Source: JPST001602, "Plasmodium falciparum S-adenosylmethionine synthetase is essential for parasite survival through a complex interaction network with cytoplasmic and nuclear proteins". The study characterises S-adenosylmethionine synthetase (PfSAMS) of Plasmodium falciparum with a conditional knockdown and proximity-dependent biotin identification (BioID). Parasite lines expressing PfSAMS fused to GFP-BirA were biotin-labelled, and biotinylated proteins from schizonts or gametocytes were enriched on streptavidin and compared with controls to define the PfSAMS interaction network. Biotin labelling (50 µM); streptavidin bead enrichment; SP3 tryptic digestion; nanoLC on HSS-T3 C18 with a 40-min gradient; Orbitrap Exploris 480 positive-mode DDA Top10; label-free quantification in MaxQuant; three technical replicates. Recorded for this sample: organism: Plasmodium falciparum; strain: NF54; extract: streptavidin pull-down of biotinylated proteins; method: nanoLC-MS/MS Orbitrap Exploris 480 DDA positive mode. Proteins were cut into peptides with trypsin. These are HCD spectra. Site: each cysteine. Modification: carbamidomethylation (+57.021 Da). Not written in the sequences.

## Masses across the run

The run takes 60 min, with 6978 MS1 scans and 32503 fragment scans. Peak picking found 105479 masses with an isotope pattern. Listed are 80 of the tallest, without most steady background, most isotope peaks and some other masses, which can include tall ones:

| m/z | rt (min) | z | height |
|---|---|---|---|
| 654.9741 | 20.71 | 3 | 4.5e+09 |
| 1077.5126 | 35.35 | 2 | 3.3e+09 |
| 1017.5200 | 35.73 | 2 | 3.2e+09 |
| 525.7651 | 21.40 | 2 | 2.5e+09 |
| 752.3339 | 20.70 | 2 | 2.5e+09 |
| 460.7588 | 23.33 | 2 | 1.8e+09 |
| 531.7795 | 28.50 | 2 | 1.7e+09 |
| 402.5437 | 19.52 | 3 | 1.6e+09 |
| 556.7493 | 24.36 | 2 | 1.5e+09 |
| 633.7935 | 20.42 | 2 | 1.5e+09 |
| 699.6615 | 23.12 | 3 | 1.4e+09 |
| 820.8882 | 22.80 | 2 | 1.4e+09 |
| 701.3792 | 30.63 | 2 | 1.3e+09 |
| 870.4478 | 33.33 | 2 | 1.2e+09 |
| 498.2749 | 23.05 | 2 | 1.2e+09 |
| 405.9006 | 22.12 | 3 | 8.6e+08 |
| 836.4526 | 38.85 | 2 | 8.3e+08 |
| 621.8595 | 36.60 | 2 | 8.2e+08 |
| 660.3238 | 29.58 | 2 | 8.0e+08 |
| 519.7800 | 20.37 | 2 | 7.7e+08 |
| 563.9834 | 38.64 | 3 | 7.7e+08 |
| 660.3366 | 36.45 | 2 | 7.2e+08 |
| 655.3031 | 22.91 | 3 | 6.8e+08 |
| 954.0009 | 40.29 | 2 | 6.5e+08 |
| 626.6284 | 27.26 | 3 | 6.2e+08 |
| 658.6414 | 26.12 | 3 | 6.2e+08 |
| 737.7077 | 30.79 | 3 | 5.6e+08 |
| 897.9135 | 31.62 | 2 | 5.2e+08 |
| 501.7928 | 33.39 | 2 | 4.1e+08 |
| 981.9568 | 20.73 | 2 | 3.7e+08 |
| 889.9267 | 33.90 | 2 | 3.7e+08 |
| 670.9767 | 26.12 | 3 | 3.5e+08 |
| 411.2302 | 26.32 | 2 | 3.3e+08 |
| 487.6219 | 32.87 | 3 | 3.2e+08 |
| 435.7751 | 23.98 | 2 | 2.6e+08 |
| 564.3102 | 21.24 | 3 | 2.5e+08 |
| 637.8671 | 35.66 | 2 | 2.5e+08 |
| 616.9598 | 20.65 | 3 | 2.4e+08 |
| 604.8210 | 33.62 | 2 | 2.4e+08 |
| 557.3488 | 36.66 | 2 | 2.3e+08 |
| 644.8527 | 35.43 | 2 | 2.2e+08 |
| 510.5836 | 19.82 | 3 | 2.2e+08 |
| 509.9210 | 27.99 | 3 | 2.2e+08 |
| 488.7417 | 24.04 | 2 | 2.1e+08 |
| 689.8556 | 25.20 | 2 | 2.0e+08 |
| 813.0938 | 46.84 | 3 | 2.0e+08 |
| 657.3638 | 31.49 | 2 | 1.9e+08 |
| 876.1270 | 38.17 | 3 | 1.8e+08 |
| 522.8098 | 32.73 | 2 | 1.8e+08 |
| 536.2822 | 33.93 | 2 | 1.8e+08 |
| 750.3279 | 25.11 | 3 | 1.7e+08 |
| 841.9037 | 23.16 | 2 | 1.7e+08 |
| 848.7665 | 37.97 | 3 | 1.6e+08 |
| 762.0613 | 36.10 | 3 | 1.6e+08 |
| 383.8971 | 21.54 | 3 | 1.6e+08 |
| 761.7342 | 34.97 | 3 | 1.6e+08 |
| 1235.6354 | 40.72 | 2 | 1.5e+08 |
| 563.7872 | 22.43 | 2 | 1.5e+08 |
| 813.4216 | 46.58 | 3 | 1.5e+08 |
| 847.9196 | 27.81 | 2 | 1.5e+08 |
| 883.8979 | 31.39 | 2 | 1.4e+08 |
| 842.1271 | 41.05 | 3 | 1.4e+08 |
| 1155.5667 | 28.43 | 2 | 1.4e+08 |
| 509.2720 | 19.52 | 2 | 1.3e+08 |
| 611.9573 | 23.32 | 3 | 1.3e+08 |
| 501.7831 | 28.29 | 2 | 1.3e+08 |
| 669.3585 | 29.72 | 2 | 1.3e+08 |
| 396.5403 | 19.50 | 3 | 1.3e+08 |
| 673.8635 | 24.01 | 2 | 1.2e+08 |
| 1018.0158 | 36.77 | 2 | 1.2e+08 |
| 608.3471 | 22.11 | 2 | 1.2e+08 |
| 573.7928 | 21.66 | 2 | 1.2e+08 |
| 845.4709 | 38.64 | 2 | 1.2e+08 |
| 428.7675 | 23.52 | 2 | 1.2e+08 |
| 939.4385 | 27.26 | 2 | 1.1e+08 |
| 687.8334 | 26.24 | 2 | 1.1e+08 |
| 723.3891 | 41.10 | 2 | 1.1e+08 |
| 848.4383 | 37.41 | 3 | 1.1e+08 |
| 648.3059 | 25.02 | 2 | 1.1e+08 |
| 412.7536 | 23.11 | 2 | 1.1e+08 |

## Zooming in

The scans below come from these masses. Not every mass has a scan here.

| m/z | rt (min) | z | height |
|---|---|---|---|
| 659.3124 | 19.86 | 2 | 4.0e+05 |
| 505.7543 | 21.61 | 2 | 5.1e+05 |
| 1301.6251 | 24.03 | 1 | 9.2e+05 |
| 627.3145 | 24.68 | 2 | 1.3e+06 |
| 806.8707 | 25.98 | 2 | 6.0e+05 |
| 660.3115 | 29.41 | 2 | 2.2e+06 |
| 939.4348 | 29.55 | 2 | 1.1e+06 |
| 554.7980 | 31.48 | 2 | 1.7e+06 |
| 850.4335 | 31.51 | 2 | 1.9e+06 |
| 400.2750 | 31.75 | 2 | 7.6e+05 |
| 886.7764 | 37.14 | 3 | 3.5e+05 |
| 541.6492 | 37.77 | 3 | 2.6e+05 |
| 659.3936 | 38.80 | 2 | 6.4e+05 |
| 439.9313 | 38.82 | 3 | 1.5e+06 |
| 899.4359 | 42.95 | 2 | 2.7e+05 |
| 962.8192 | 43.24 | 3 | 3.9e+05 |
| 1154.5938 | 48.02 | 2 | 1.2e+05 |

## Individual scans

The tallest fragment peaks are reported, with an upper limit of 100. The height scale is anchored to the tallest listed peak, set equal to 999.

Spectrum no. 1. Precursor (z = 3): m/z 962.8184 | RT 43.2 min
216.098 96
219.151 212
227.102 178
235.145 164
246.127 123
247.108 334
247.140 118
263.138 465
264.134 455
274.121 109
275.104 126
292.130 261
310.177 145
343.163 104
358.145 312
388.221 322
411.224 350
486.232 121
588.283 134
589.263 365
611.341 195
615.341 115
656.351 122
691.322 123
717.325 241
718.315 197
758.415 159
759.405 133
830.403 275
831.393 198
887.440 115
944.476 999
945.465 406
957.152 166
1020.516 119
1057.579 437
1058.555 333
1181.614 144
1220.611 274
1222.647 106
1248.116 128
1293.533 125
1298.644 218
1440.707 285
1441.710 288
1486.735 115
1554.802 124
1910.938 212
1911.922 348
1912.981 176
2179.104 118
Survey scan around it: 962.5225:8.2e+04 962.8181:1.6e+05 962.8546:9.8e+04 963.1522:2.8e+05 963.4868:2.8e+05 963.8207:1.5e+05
Peak identities:
- internal TN, 216.098
- internal PE, 227.102
- a(2)+, 264.134
- b(2)-H2O+, 274.121
- b(2)-NH3+, 275.104
- b(2)+, 292.130
- y(2)+, 310.177
- internal NVE, 343.163
- internal PEM, 358.145
- y(3)+, 411.224
- b(5)-H2O+, 588.283
- b(5)-NH3+, 589.263
- y(5)+, 611.341
- b(6)-H2O+, 717.325
- y(6)+, 758.415
- b(7)-H2O+, 830.403
- b(7)-NH3+, 831.393
- y(8)+, 944.476
- y(20)-H2O++, 1181.614
- y(10)+, 1220.611
- y(12)+, 1440.707
- y(12)+ 13C, 1441.710
- b(13)-NH3+, 1486.735
- y(16)+, 1910.938
Top candidate: QYTNVEIKPEMIGYYLGEFSITYK
Certainty: 0.90

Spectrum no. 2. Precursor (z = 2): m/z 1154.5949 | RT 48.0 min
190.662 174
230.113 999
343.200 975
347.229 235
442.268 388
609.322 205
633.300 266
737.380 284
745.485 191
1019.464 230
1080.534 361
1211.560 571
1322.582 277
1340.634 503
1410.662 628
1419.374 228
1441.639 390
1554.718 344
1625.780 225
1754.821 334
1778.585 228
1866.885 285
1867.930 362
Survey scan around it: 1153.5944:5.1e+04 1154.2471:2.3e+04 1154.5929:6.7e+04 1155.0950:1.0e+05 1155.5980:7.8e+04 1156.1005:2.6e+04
Peak identities:
- b(2)+, 230.113
- b(3)+, 343.200
- y(3)+, 347.229
- b(4)+, 442.268
- y(5)+, 609.322
- y(6)+, 737.380
- y(9)+, 1080.534
- y(10)+, 1211.560
- y(11)-NH3+, 1322.582
- y(12)+, 1410.662
- y(16)+, 1866.885
Top candidate: TQLVLETLAQMDDLQDFLSK
Certainty: 0.90

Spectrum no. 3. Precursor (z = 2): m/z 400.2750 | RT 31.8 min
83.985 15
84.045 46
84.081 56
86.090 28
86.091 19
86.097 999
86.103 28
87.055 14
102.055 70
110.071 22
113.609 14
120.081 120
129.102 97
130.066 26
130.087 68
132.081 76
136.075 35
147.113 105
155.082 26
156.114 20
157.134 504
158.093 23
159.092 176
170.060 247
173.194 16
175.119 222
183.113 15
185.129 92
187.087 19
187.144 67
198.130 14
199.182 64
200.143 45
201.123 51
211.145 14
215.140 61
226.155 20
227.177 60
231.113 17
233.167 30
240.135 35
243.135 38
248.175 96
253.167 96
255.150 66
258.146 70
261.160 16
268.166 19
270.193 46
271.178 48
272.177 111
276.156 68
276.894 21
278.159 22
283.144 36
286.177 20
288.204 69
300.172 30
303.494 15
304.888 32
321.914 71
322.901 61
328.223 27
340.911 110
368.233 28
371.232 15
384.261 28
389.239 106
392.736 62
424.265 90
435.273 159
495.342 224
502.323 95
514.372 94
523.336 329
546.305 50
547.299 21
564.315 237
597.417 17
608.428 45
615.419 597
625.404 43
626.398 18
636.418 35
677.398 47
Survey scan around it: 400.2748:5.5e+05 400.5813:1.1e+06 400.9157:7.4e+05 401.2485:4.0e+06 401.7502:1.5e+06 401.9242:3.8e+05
Peak identities:
- immonium L/I, 86.097
- a(2)+, 157.134
- y(1)-NH3+, 158.093
- y(1)+, 175.119
- b(2)+, 185.129
- b(3)-H2O+, 268.166
- y(2)-H2O+, 270.193
- y(2)-NH3+, 271.178
- b(3)+, 286.177
- y(2)+, 288.204
- internal ITI, 328.223
- y(3)-NH3+, 384.261
- y(4)+, 514.372
- y(5)+, 615.419
Top candidate: AITILLR
Certainty: 0.70

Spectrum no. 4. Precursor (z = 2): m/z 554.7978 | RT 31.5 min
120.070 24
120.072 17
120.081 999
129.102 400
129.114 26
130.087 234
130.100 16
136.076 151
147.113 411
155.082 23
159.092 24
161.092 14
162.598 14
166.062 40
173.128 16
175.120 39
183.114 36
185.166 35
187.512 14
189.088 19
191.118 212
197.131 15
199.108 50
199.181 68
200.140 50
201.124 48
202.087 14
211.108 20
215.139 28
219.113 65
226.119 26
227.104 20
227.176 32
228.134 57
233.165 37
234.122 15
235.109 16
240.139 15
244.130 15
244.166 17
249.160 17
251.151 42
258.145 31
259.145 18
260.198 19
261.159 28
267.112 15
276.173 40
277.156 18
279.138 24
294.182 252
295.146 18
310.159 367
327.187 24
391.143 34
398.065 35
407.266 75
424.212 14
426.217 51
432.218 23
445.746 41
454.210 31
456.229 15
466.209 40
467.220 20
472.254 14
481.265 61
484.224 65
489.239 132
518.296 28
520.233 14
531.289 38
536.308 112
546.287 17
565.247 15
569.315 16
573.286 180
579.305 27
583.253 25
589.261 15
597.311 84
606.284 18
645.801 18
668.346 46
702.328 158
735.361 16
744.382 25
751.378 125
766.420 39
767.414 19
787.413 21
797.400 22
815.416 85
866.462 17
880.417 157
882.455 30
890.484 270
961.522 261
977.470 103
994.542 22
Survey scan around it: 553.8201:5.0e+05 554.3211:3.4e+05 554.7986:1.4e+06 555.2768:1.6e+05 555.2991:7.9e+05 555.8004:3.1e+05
Peak identities:
- immonium F, 120.081
- y(1)-H2O+, 129.102
- y(1)-NH3+, 130.087
- y(1)+, 147.113
- a(2)+, 191.118
- b(2)+, 219.113
- internal IF-CO, 233.165
- internal IF, 261.159
- y(2)-H2O+, 276.173
- y(2)-NH3+, 277.156
- y(2)+, 294.182
- y(3)+, 407.266
- internal AK[+226.0776], 426.217
- y(5)++, 445.746
- internal K[+226.0776]E-CO, 456.229
- internal K[+226.0776]E-H2O, 466.209
- y(6)-H2O++, 472.254
- y(6)++, 481.265
- internal K[+226.0776]E, 484.224
- y(4)-H2O+, 518.296
- y(4)+, 536.308
- precursor-NH3++, 546.287
- b(3)+, 573.286
- internal K[+226.0776]EI, 597.311
- internal AK[+226.0776]EI, 668.346
- b(4)+, 702.328
- internal K[+226.0776]EIF, 744.382
- b(5)-H2O+, 797.400
- b(5)+, 815.416
- y(5)+, 890.484
- y(6)+, 961.522
Top candidate: FAK[+226.0776]EIFK
Certainty: 0.90

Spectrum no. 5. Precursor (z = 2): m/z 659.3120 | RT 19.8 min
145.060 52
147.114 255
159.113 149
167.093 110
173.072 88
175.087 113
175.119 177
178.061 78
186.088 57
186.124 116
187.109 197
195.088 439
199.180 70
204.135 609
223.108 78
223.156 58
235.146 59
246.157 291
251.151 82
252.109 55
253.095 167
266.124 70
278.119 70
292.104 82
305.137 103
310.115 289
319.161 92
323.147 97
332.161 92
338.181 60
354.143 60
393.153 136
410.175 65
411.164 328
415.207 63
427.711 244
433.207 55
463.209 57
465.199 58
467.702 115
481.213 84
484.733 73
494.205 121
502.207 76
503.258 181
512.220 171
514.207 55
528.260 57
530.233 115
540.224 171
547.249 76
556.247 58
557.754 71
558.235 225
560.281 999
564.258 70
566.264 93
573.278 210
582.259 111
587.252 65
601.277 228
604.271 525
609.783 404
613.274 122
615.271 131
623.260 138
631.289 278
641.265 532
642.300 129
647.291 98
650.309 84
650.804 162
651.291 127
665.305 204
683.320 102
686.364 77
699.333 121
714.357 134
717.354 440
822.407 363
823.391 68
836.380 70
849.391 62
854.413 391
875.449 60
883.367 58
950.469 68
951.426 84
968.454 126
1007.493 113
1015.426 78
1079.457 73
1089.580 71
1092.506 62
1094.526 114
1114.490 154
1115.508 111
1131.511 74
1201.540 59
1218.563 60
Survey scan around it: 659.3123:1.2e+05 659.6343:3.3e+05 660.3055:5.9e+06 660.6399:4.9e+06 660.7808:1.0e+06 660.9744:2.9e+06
Peak identities:
- y(1)+, 147.114
- a(2)+, 159.113
- y(2)-H2O+, 186.124
- b(2)+, 187.109
- y(2)+, 204.135
- y(3)+, 319.161
- b(3)-H2O+, 332.161
- y(8)++, 427.711
- y(4)+, 433.207
- y(9)++, 484.733
- internal SYNH, 502.207
- internal YNHL, 528.260
- y(5)+, 547.249
- b(10)++, 557.754
- y(10)++, 566.264
- a(5)+, 573.278
- y(6)-NH3+, 587.252
- b(5)+, 601.277
- y(6)+, 604.271
- y(11)++, 609.783
- precursor-H2O++, 650.309
- precursor-NH3++, 650.804
- a(6)+, 686.364
- b(6)+, 714.357
- y(7)+, 717.354
- y(8)+, 854.413
- y(9)-NH3+, 951.426
- y(9)+, 968.454
- b(10)+, 1114.490
- y(10)+, 1131.511
- y(11)-NH3+, 1201.540
- y(11)+, 1218.563
Top candidate: VSYNHLGNNDGK
Certainty: 0.99

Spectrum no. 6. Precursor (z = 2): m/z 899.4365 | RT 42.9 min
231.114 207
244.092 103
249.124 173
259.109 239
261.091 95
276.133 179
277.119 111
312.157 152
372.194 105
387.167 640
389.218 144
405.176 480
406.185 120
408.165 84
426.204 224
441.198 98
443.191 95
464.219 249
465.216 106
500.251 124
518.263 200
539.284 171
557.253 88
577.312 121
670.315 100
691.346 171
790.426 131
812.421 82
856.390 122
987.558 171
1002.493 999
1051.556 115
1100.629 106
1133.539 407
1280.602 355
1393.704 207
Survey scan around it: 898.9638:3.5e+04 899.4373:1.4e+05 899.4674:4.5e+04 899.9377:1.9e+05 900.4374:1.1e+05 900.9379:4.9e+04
Peak identities:
- a(2)+, 249.124
- b(2)-H2O+, 259.109
- internal FQ, 276.133
- b(2)+, 277.119
- internal PDV, 312.157
- b(3)-H2O+, 387.167
- internal FQL, 389.218
- b(3)+, 405.176
- y(4)+, 464.219
- b(4)-H2O+, 500.251
- b(4)+, 518.263
- internal PDVNI, 539.284
- y(5)+, 577.312
- y(6)+, 691.346
- y(7)+, 790.426
- y(9)+, 1002.493
- y(10)+, 1133.539
- y(11)+, 1280.602
- y(12)+, 1393.704
Top candidate: EFQLFMPDVNIMADK
Certainty: 0.99

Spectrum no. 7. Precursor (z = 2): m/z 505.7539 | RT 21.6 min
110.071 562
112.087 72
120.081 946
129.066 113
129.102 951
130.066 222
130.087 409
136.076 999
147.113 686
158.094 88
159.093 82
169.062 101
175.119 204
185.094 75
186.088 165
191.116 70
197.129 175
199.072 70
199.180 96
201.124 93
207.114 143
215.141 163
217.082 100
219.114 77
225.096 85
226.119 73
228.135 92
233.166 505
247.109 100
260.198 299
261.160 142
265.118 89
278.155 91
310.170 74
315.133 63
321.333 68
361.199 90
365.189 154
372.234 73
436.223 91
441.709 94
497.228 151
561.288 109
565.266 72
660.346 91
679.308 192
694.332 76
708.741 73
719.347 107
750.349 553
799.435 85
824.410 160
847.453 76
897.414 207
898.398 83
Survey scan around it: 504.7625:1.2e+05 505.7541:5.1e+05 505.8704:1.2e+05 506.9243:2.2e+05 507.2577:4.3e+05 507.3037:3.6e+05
Peak identities:
- immonium F, 120.081
- y(1)-H2O+, 129.102
- y(1)-NH3+, 130.087
- y(1)+, 147.113
- a(2)+, 233.166
- b(2)+, 261.160
- y(2)+, 278.155
- internal ANE, 315.133
- y(3)+, 365.189
- y(4)+, 436.223
- y(5)+, 565.266
- y(6)+, 679.308
- y(7)+, 750.349
- y(8)+, 897.414
Top candidate: LFANEASMK
Certainty: 0.99

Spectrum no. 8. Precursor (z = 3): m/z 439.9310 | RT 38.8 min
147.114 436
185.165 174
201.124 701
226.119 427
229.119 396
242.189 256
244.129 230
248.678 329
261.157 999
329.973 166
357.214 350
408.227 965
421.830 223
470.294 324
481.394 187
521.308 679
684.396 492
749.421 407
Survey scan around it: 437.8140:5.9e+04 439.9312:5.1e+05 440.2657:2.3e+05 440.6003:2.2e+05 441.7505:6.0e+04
Peak identities:
- y(1)+, 147.114
- internal DI-CO, 201.124
- internal DI, 229.119
- b(2)+, 242.189
- y(2)-NH3+, 244.129
- y(2)+, 261.157
- b(3)+, 357.214
- y(3)+, 408.227
- b(4)+, 470.294
- y(4)+, 521.308
- b(6)+, 684.396
- y(6)+, 749.421
Top candidate: LKDIVDIIFNK
Certainty: 0.99

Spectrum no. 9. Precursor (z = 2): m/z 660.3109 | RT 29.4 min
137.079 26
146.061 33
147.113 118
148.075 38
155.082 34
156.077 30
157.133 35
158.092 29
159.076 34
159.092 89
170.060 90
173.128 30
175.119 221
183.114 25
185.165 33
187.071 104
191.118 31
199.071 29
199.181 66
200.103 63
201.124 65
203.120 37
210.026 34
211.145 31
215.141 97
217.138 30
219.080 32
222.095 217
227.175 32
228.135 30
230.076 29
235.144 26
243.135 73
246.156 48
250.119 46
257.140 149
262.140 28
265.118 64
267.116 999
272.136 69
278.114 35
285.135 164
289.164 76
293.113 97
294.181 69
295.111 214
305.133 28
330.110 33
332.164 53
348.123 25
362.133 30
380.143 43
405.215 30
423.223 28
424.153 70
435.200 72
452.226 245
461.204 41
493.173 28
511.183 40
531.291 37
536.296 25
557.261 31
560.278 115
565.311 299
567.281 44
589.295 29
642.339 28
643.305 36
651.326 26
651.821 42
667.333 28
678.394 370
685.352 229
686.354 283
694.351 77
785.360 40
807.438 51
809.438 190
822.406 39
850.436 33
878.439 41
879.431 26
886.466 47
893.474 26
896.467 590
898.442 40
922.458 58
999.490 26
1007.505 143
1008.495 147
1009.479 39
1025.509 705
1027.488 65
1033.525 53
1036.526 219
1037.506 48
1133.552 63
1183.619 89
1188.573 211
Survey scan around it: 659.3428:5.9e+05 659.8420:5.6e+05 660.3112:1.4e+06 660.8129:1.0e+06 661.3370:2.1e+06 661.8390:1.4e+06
Peak identities:
- y(1)-NH3+, 158.092
- y(1)+, 175.119
- internal LI-CO, 199.181
- internal SM, 219.080
- internal LI, 227.175
- internal YN-CO, 250.119
- internal YE-CO, 265.118
- a(2)+, 267.116
- y(2)-NH3+, 272.136
- internal YN, 278.114
- y(2)+, 289.164
- internal YE, 293.113
- b(2)+, 295.111
- internal ESM-H2O, 330.110
- internal SML, 332.164
- internal ESM, 348.123
- internal YES-H2O, 362.133
- internal YES, 380.143
- b(3)+, 424.153
- y(3)-NH3+, 435.200
- y(3)+, 452.226
- internal ESML, 461.204
- b(4)-H2O+, 493.173
- b(4)+, 511.183
- y(4)+, 565.311
- y(5)+, 678.394
- y(6)+, 809.438
- y(7)-NH3+, 879.431
- y(7)+, 896.467
- y(8)-H2O+, 1007.505
- y(8)+, 1025.509
- y(9)+, 1188.573
Top candidate: MYESMLIYNR
Certainty: 0.99
Likely co-fragmented peptide: HFSVEGQLEFK (2+, m/z 660.84): y(1)+ 147.113, b(2)+ 285.135, y(2)+ 294.181, y(3)+ 423.223, b(7)+ 785.360, y(7)+ 850.436, b(8)+ 898.442, b(9)+ 1027.488, y(9)+ 1036.526

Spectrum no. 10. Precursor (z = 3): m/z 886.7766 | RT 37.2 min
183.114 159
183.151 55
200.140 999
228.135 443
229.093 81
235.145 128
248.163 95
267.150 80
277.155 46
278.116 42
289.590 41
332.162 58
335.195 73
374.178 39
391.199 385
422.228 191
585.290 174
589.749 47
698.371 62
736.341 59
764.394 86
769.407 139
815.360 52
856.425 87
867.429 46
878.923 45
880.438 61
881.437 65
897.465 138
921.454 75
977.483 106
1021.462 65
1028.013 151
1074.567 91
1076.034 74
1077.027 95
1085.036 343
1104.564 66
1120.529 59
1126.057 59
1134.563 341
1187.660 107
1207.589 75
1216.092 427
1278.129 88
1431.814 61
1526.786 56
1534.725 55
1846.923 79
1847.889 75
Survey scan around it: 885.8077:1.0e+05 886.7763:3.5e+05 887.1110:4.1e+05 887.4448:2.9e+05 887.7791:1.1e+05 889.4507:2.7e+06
Peak identities:
- a(2)+, 200.140
- b(2)+, 228.135
- y(2)+, 248.163
- internal LY, 277.155
- y(3)+, 335.195
- b(3)-NH3+, 374.178
- b(3)+, 391.199
- y(4)+, 422.228
- y(5)+, 585.290
- y(6)+, 698.371
- y(7)+, 769.407
- y(14)++, 856.425
- y(8)-NH3+, 880.438
- b(14)++, 881.437
- y(8)+, 897.465
- y(16)++, 977.483
- y(17)++, 1028.013
- y(18)-H2O++, 1076.034
- y(18)++, 1085.036
- y(19)-NH3++, 1126.057
- y(19)++, 1134.563
- y(20)-NH3++, 1207.589
- y(20)++, 1216.092
Top candidate: NLYVNTLEERDEWVQALYSSTK
Certainty: 0.99

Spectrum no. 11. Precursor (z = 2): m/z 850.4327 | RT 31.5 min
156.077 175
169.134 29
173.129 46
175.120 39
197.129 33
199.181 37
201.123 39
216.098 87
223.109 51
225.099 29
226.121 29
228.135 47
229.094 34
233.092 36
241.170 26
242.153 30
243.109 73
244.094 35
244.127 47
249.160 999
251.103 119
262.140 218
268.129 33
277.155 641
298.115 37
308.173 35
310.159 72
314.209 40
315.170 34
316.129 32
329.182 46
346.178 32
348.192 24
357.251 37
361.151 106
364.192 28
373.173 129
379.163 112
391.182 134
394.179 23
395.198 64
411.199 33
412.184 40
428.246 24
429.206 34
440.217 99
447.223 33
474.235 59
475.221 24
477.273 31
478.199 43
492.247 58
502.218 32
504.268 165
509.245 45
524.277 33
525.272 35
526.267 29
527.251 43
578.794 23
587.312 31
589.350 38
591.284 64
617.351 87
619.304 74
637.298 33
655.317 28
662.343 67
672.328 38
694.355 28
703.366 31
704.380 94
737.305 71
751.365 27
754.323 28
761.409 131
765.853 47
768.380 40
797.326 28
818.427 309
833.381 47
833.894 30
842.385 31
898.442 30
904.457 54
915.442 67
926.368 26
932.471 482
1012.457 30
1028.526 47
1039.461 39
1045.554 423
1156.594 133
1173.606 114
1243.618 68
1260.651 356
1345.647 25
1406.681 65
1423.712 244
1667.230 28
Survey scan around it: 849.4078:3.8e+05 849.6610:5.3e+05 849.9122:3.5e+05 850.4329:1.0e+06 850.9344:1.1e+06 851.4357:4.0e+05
Peak identities:
- internal SL-CO, 173.129
- internal SL, 201.123
- internal SQ, 216.098
- internal YS-CO, 223.109
- internal LN, 228.135
- internal NGG, 229.094
- internal YS-H2O, 233.092
- y(2)-H2O+, 244.127
- a(2)+, 249.160
- internal YS, 251.103
- y(2)+, 262.140
- b(2)+, 277.155
- internal SLL, 314.209
- internal GGSL, 315.170
- internal SQL, 329.182
- internal YSQ-H2O, 361.151
- y(3)-H2O+, 373.173
- internal YSQ, 379.163
- y(3)+, 391.182
- b(3)+, 440.217
- internal LYSQ, 492.247
- y(4)+, 504.268
- b(4)-H2O+, 509.245
- b(4)+, 527.251
- y(11)-NH3++, 578.794
- y(11)++, 587.312
- y(5)+, 617.351
- b(5)-H2O+, 637.298
- b(5)+, 655.317
- y(6)+, 704.380
- b(6)-NH3+, 751.365
- y(7)+, 761.409
- y(8)+, 818.427
- y(9)-NH3+, 915.442
- y(9)+, 932.471
- y(10)-NH3+, 1028.526
- y(10)+, 1045.554
- y(11)-NH3+, 1156.594
- y(11)+, 1173.606
- y(12)-NH3+, 1243.618
- y(12)+, 1260.651
- y(13)-NH3+, 1406.681
- y(13)+, 1423.712
Top candidate: YLYSQLNGGSLLEDK
Certainty: 0.99

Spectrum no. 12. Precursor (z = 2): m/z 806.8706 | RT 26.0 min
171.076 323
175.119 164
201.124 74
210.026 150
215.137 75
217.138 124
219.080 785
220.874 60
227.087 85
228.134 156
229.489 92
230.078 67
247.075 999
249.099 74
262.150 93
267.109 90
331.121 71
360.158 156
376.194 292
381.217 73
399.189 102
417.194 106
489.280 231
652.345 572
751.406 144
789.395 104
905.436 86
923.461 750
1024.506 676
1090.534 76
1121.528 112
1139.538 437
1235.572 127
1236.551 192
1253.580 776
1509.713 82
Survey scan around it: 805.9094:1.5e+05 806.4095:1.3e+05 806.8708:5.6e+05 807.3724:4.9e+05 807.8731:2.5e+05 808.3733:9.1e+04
Peak identities:
- y(1)+, 175.119
- a(2)+, 219.080
- internal IN, 228.134
- internal ND, 230.078
- b(2)+, 247.075
- y(2)+, 262.150
- b(3)+, 360.158
- y(3)+, 376.194
- y(4)+, 489.280
- y(5)+, 652.345
- y(6)+, 751.406
- y(8)-H2O+, 905.436
- y(8)+, 923.461
- y(9)+, 1024.506
- y(10)-H2O+, 1121.528
- y(10)+, 1139.538
- y(11)-H2O+, 1235.572
- y(11)-NH3+, 1236.551
- y(11)+, 1253.580
Top candidate: DMINDTN[+0.9840]GVYINSR
Certainty: 0.95

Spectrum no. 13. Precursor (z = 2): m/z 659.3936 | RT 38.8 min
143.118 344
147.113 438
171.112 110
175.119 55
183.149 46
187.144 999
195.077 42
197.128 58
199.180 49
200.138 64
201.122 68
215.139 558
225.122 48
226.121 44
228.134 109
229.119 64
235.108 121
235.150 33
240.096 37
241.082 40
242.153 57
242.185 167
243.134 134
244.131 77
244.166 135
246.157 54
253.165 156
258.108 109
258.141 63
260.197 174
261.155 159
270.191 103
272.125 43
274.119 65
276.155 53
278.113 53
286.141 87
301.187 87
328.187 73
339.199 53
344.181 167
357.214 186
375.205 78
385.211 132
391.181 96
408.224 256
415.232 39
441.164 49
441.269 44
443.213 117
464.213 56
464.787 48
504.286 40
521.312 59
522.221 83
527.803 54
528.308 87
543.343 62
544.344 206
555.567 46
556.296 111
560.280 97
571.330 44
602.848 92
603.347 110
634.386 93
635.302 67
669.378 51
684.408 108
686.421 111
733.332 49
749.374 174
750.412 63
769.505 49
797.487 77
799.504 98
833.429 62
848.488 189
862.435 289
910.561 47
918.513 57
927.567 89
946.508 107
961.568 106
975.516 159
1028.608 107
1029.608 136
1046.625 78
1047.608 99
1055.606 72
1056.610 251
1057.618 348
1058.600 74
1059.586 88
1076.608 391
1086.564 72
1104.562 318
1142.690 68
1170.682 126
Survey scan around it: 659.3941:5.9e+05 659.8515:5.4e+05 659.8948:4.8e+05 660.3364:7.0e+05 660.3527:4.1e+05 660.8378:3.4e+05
The same neutral mass as scan 8, at another charge and at about the same time. Shared peaks include scan 8's b(2)+, b(3)+, y(1)+, y(2)+, y(3)+ and y(4)+.
Peak identities:
- y(1)+, 147.113
- b(2)+, 242.185
- y(2)-NH3+, 244.131
- y(2)+, 261.155
- internal DIV, 328.187
- b(3)-H2O+, 339.199
- b(3)+, 357.214
- internal IFN, 375.205
- y(3)+, 408.224
- internal IVDI, 441.269
- internal DIVD, 443.213
- y(4)-NH3+, 504.286
- y(4)+, 521.312
- y(10)++, 602.848
- y(10)++ 13C, 603.347
- y(5)+, 634.386
- b(7)+, 797.487
- y(7)+, 848.488
- b(8)+, 910.561
- y(8)+, 961.568
- b(9)+, 1057.618
- y(9)-H2O+, 1058.600
- y(9)-NH3+, 1059.586
- y(9)+, 1076.608
Top candidate: LKDIVDIIFNK
Certainty: 0.99
Likely co-fragmented peptide: TLEILNLMDEK (2+, m/z 659.85): b(2)+ 215.139, y(2)+ 276.155, b(3)+ 344.181, y(3)+ 391.181, y(4)+ 522.221, y(5)+ 635.302, y(7)+ 862.435, y(8)+ 975.516, y(9)+ 1104.562

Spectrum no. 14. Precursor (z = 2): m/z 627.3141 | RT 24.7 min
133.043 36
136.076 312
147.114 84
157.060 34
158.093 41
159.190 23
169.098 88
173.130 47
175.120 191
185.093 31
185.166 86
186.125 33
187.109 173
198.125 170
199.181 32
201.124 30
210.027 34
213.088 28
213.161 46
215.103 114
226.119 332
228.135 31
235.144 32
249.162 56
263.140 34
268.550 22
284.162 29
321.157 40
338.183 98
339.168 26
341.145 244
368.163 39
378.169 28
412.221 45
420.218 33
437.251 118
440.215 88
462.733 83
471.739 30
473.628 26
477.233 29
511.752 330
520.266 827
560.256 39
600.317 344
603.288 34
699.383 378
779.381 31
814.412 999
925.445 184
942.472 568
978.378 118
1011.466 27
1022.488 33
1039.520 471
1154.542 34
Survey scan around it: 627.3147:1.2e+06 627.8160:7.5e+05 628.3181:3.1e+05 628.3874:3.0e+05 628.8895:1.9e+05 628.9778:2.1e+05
Peak identities:
- immonium Y, 136.076
- y(1)-NH3+, 158.093
- y(1)+, 175.120
- internal DP-CO, 185.093
- a(2)+, 187.109
- internal PQ-CO, 198.125
- internal DP, 213.088
- b(2)+, 215.103
- internal PQ, 226.119
- internal VY-CO, 235.144
- internal VY, 263.140
- a(3)+, 284.162
- y(2)-NH3+, 321.157
- y(2)+, 338.183
- internal DPQ, 341.145
- internal DVY, 378.169
- a(4)+, 412.221
- y(3)+, 437.251
- b(4)+, 440.215
- y(7)-H2O++, 462.733
- y(7)++, 471.739
- internal DVYV, 477.233
- y(8)-NH3++, 511.752
- y(8)++, 520.266
- y(4)+, 600.317
- y(5)+, 699.383
- y(6)+, 814.412
- y(7)-NH3+, 925.445
- y(7)+, 942.472
- y(8)-NH3+, 1022.488
- y(8)+, 1039.520
- y(9)+, 1154.542
Top candidate: VDPQDVYVYR
Certainty: 0.99

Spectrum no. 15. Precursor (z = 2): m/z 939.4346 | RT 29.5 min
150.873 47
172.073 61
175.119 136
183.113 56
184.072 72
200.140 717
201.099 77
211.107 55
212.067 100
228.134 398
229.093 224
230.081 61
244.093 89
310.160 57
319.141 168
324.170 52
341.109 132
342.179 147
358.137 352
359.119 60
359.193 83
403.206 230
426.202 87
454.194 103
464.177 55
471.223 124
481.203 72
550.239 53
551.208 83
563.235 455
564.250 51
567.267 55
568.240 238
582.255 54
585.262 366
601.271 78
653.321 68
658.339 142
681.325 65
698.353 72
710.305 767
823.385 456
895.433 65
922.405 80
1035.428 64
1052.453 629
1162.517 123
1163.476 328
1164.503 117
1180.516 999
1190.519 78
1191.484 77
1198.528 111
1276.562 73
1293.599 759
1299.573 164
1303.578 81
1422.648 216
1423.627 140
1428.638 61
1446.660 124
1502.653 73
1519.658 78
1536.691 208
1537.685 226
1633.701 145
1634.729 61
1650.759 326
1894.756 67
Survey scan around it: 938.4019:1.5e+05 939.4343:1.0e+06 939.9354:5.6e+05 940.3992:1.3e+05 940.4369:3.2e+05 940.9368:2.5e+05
Peak identities:
- y(1)+, 175.119
- a(2)+, 200.140
- internal NN-CO, 201.099
- b(2)-NH3+, 211.107
- b(2)+, 228.134
- internal NN, 229.093
- internal NE, 244.093
- b(3)-H2O+, 324.170
- b(3)+, 342.179
- internal NNE, 358.137
- y(3)+, 403.206
- internal INNE, 471.223
- y(4)+, 563.235
- b(5)-NH3+, 568.240
- y(9)-NH3++, 582.255
- b(5)+, 585.262
- b(6)-NH3+, 681.325
- b(6)+, 698.353
- y(5)+, 710.305
- y(6)+, 823.385
- y(8)-NH3+, 1035.428
- y(8)+, 1052.453
- y(9)-H2O+, 1162.517
- y(9)-NH3+, 1163.476
- y(9)+, 1180.516
- y(10)-NH3+, 1276.562
- y(10)+, 1293.599
- y(11)+, 1422.648
- y(12)-NH3+, 1519.658
- y(12)+, 1536.691
- y(12)+ 13C, 1537.685
- y(13)-NH3+, 1633.701
Top candidate: NINNEIQNDIFCNNR
Certainty: 0.99

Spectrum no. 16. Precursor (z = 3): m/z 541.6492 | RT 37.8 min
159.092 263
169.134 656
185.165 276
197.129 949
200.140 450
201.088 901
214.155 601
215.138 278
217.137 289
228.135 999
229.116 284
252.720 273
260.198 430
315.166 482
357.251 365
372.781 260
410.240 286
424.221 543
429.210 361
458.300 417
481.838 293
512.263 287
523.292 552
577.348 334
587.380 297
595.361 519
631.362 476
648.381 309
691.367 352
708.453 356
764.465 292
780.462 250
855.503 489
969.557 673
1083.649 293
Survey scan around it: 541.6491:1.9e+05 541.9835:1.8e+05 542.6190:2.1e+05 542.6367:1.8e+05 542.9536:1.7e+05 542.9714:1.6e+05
Peak identities:
- a(2)+, 214.155
- y(2)+, 260.198
- y(3)+, 357.251
- b(4)-H2O+, 424.221
- y(4)+, 458.300
- internal NFLH, 512.263
- b(5)-H2O+, 523.292
- y(5)-H2O+, 577.348
- y(5)+, 595.361
- y(6)+, 708.453
- y(7)+, 855.503
- y(8)+, 969.557
Top candidate: QLAEVINFLHTPIK
Certainty: 0.99

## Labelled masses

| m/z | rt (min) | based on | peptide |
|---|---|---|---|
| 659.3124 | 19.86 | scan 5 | VSYNHLGNNDGK |
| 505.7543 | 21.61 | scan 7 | LFANEASMK |
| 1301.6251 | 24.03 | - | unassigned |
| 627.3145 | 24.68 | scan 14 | VDPQDVYVYR |
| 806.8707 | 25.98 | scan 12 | DMINDTN[+0.9840]GVYINSR |
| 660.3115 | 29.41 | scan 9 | MYESMLIYNR |
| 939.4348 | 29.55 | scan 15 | NINNEIQNDIFCNNR |
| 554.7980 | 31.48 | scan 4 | FAK[+226.0776]EIFK |
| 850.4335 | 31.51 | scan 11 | YLYSQLNGGSLLEDK |
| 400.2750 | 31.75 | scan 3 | AITILLR (uncertain) |
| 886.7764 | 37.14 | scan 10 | NLYVNTLEERDEWVQALYSSTK |
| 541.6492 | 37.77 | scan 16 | QLAEVINFLHTPIK |
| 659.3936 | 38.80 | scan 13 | LKDIVDIIFNK |
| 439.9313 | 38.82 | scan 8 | LKDIVDIIFNK |
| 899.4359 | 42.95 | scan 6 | EFQLFMPDVNIMADK |
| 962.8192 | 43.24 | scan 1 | QYTNVEIKPEMIGYYLGEFSITYK |
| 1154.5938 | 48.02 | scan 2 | TQLVLETLAQMDDLQDFLSK |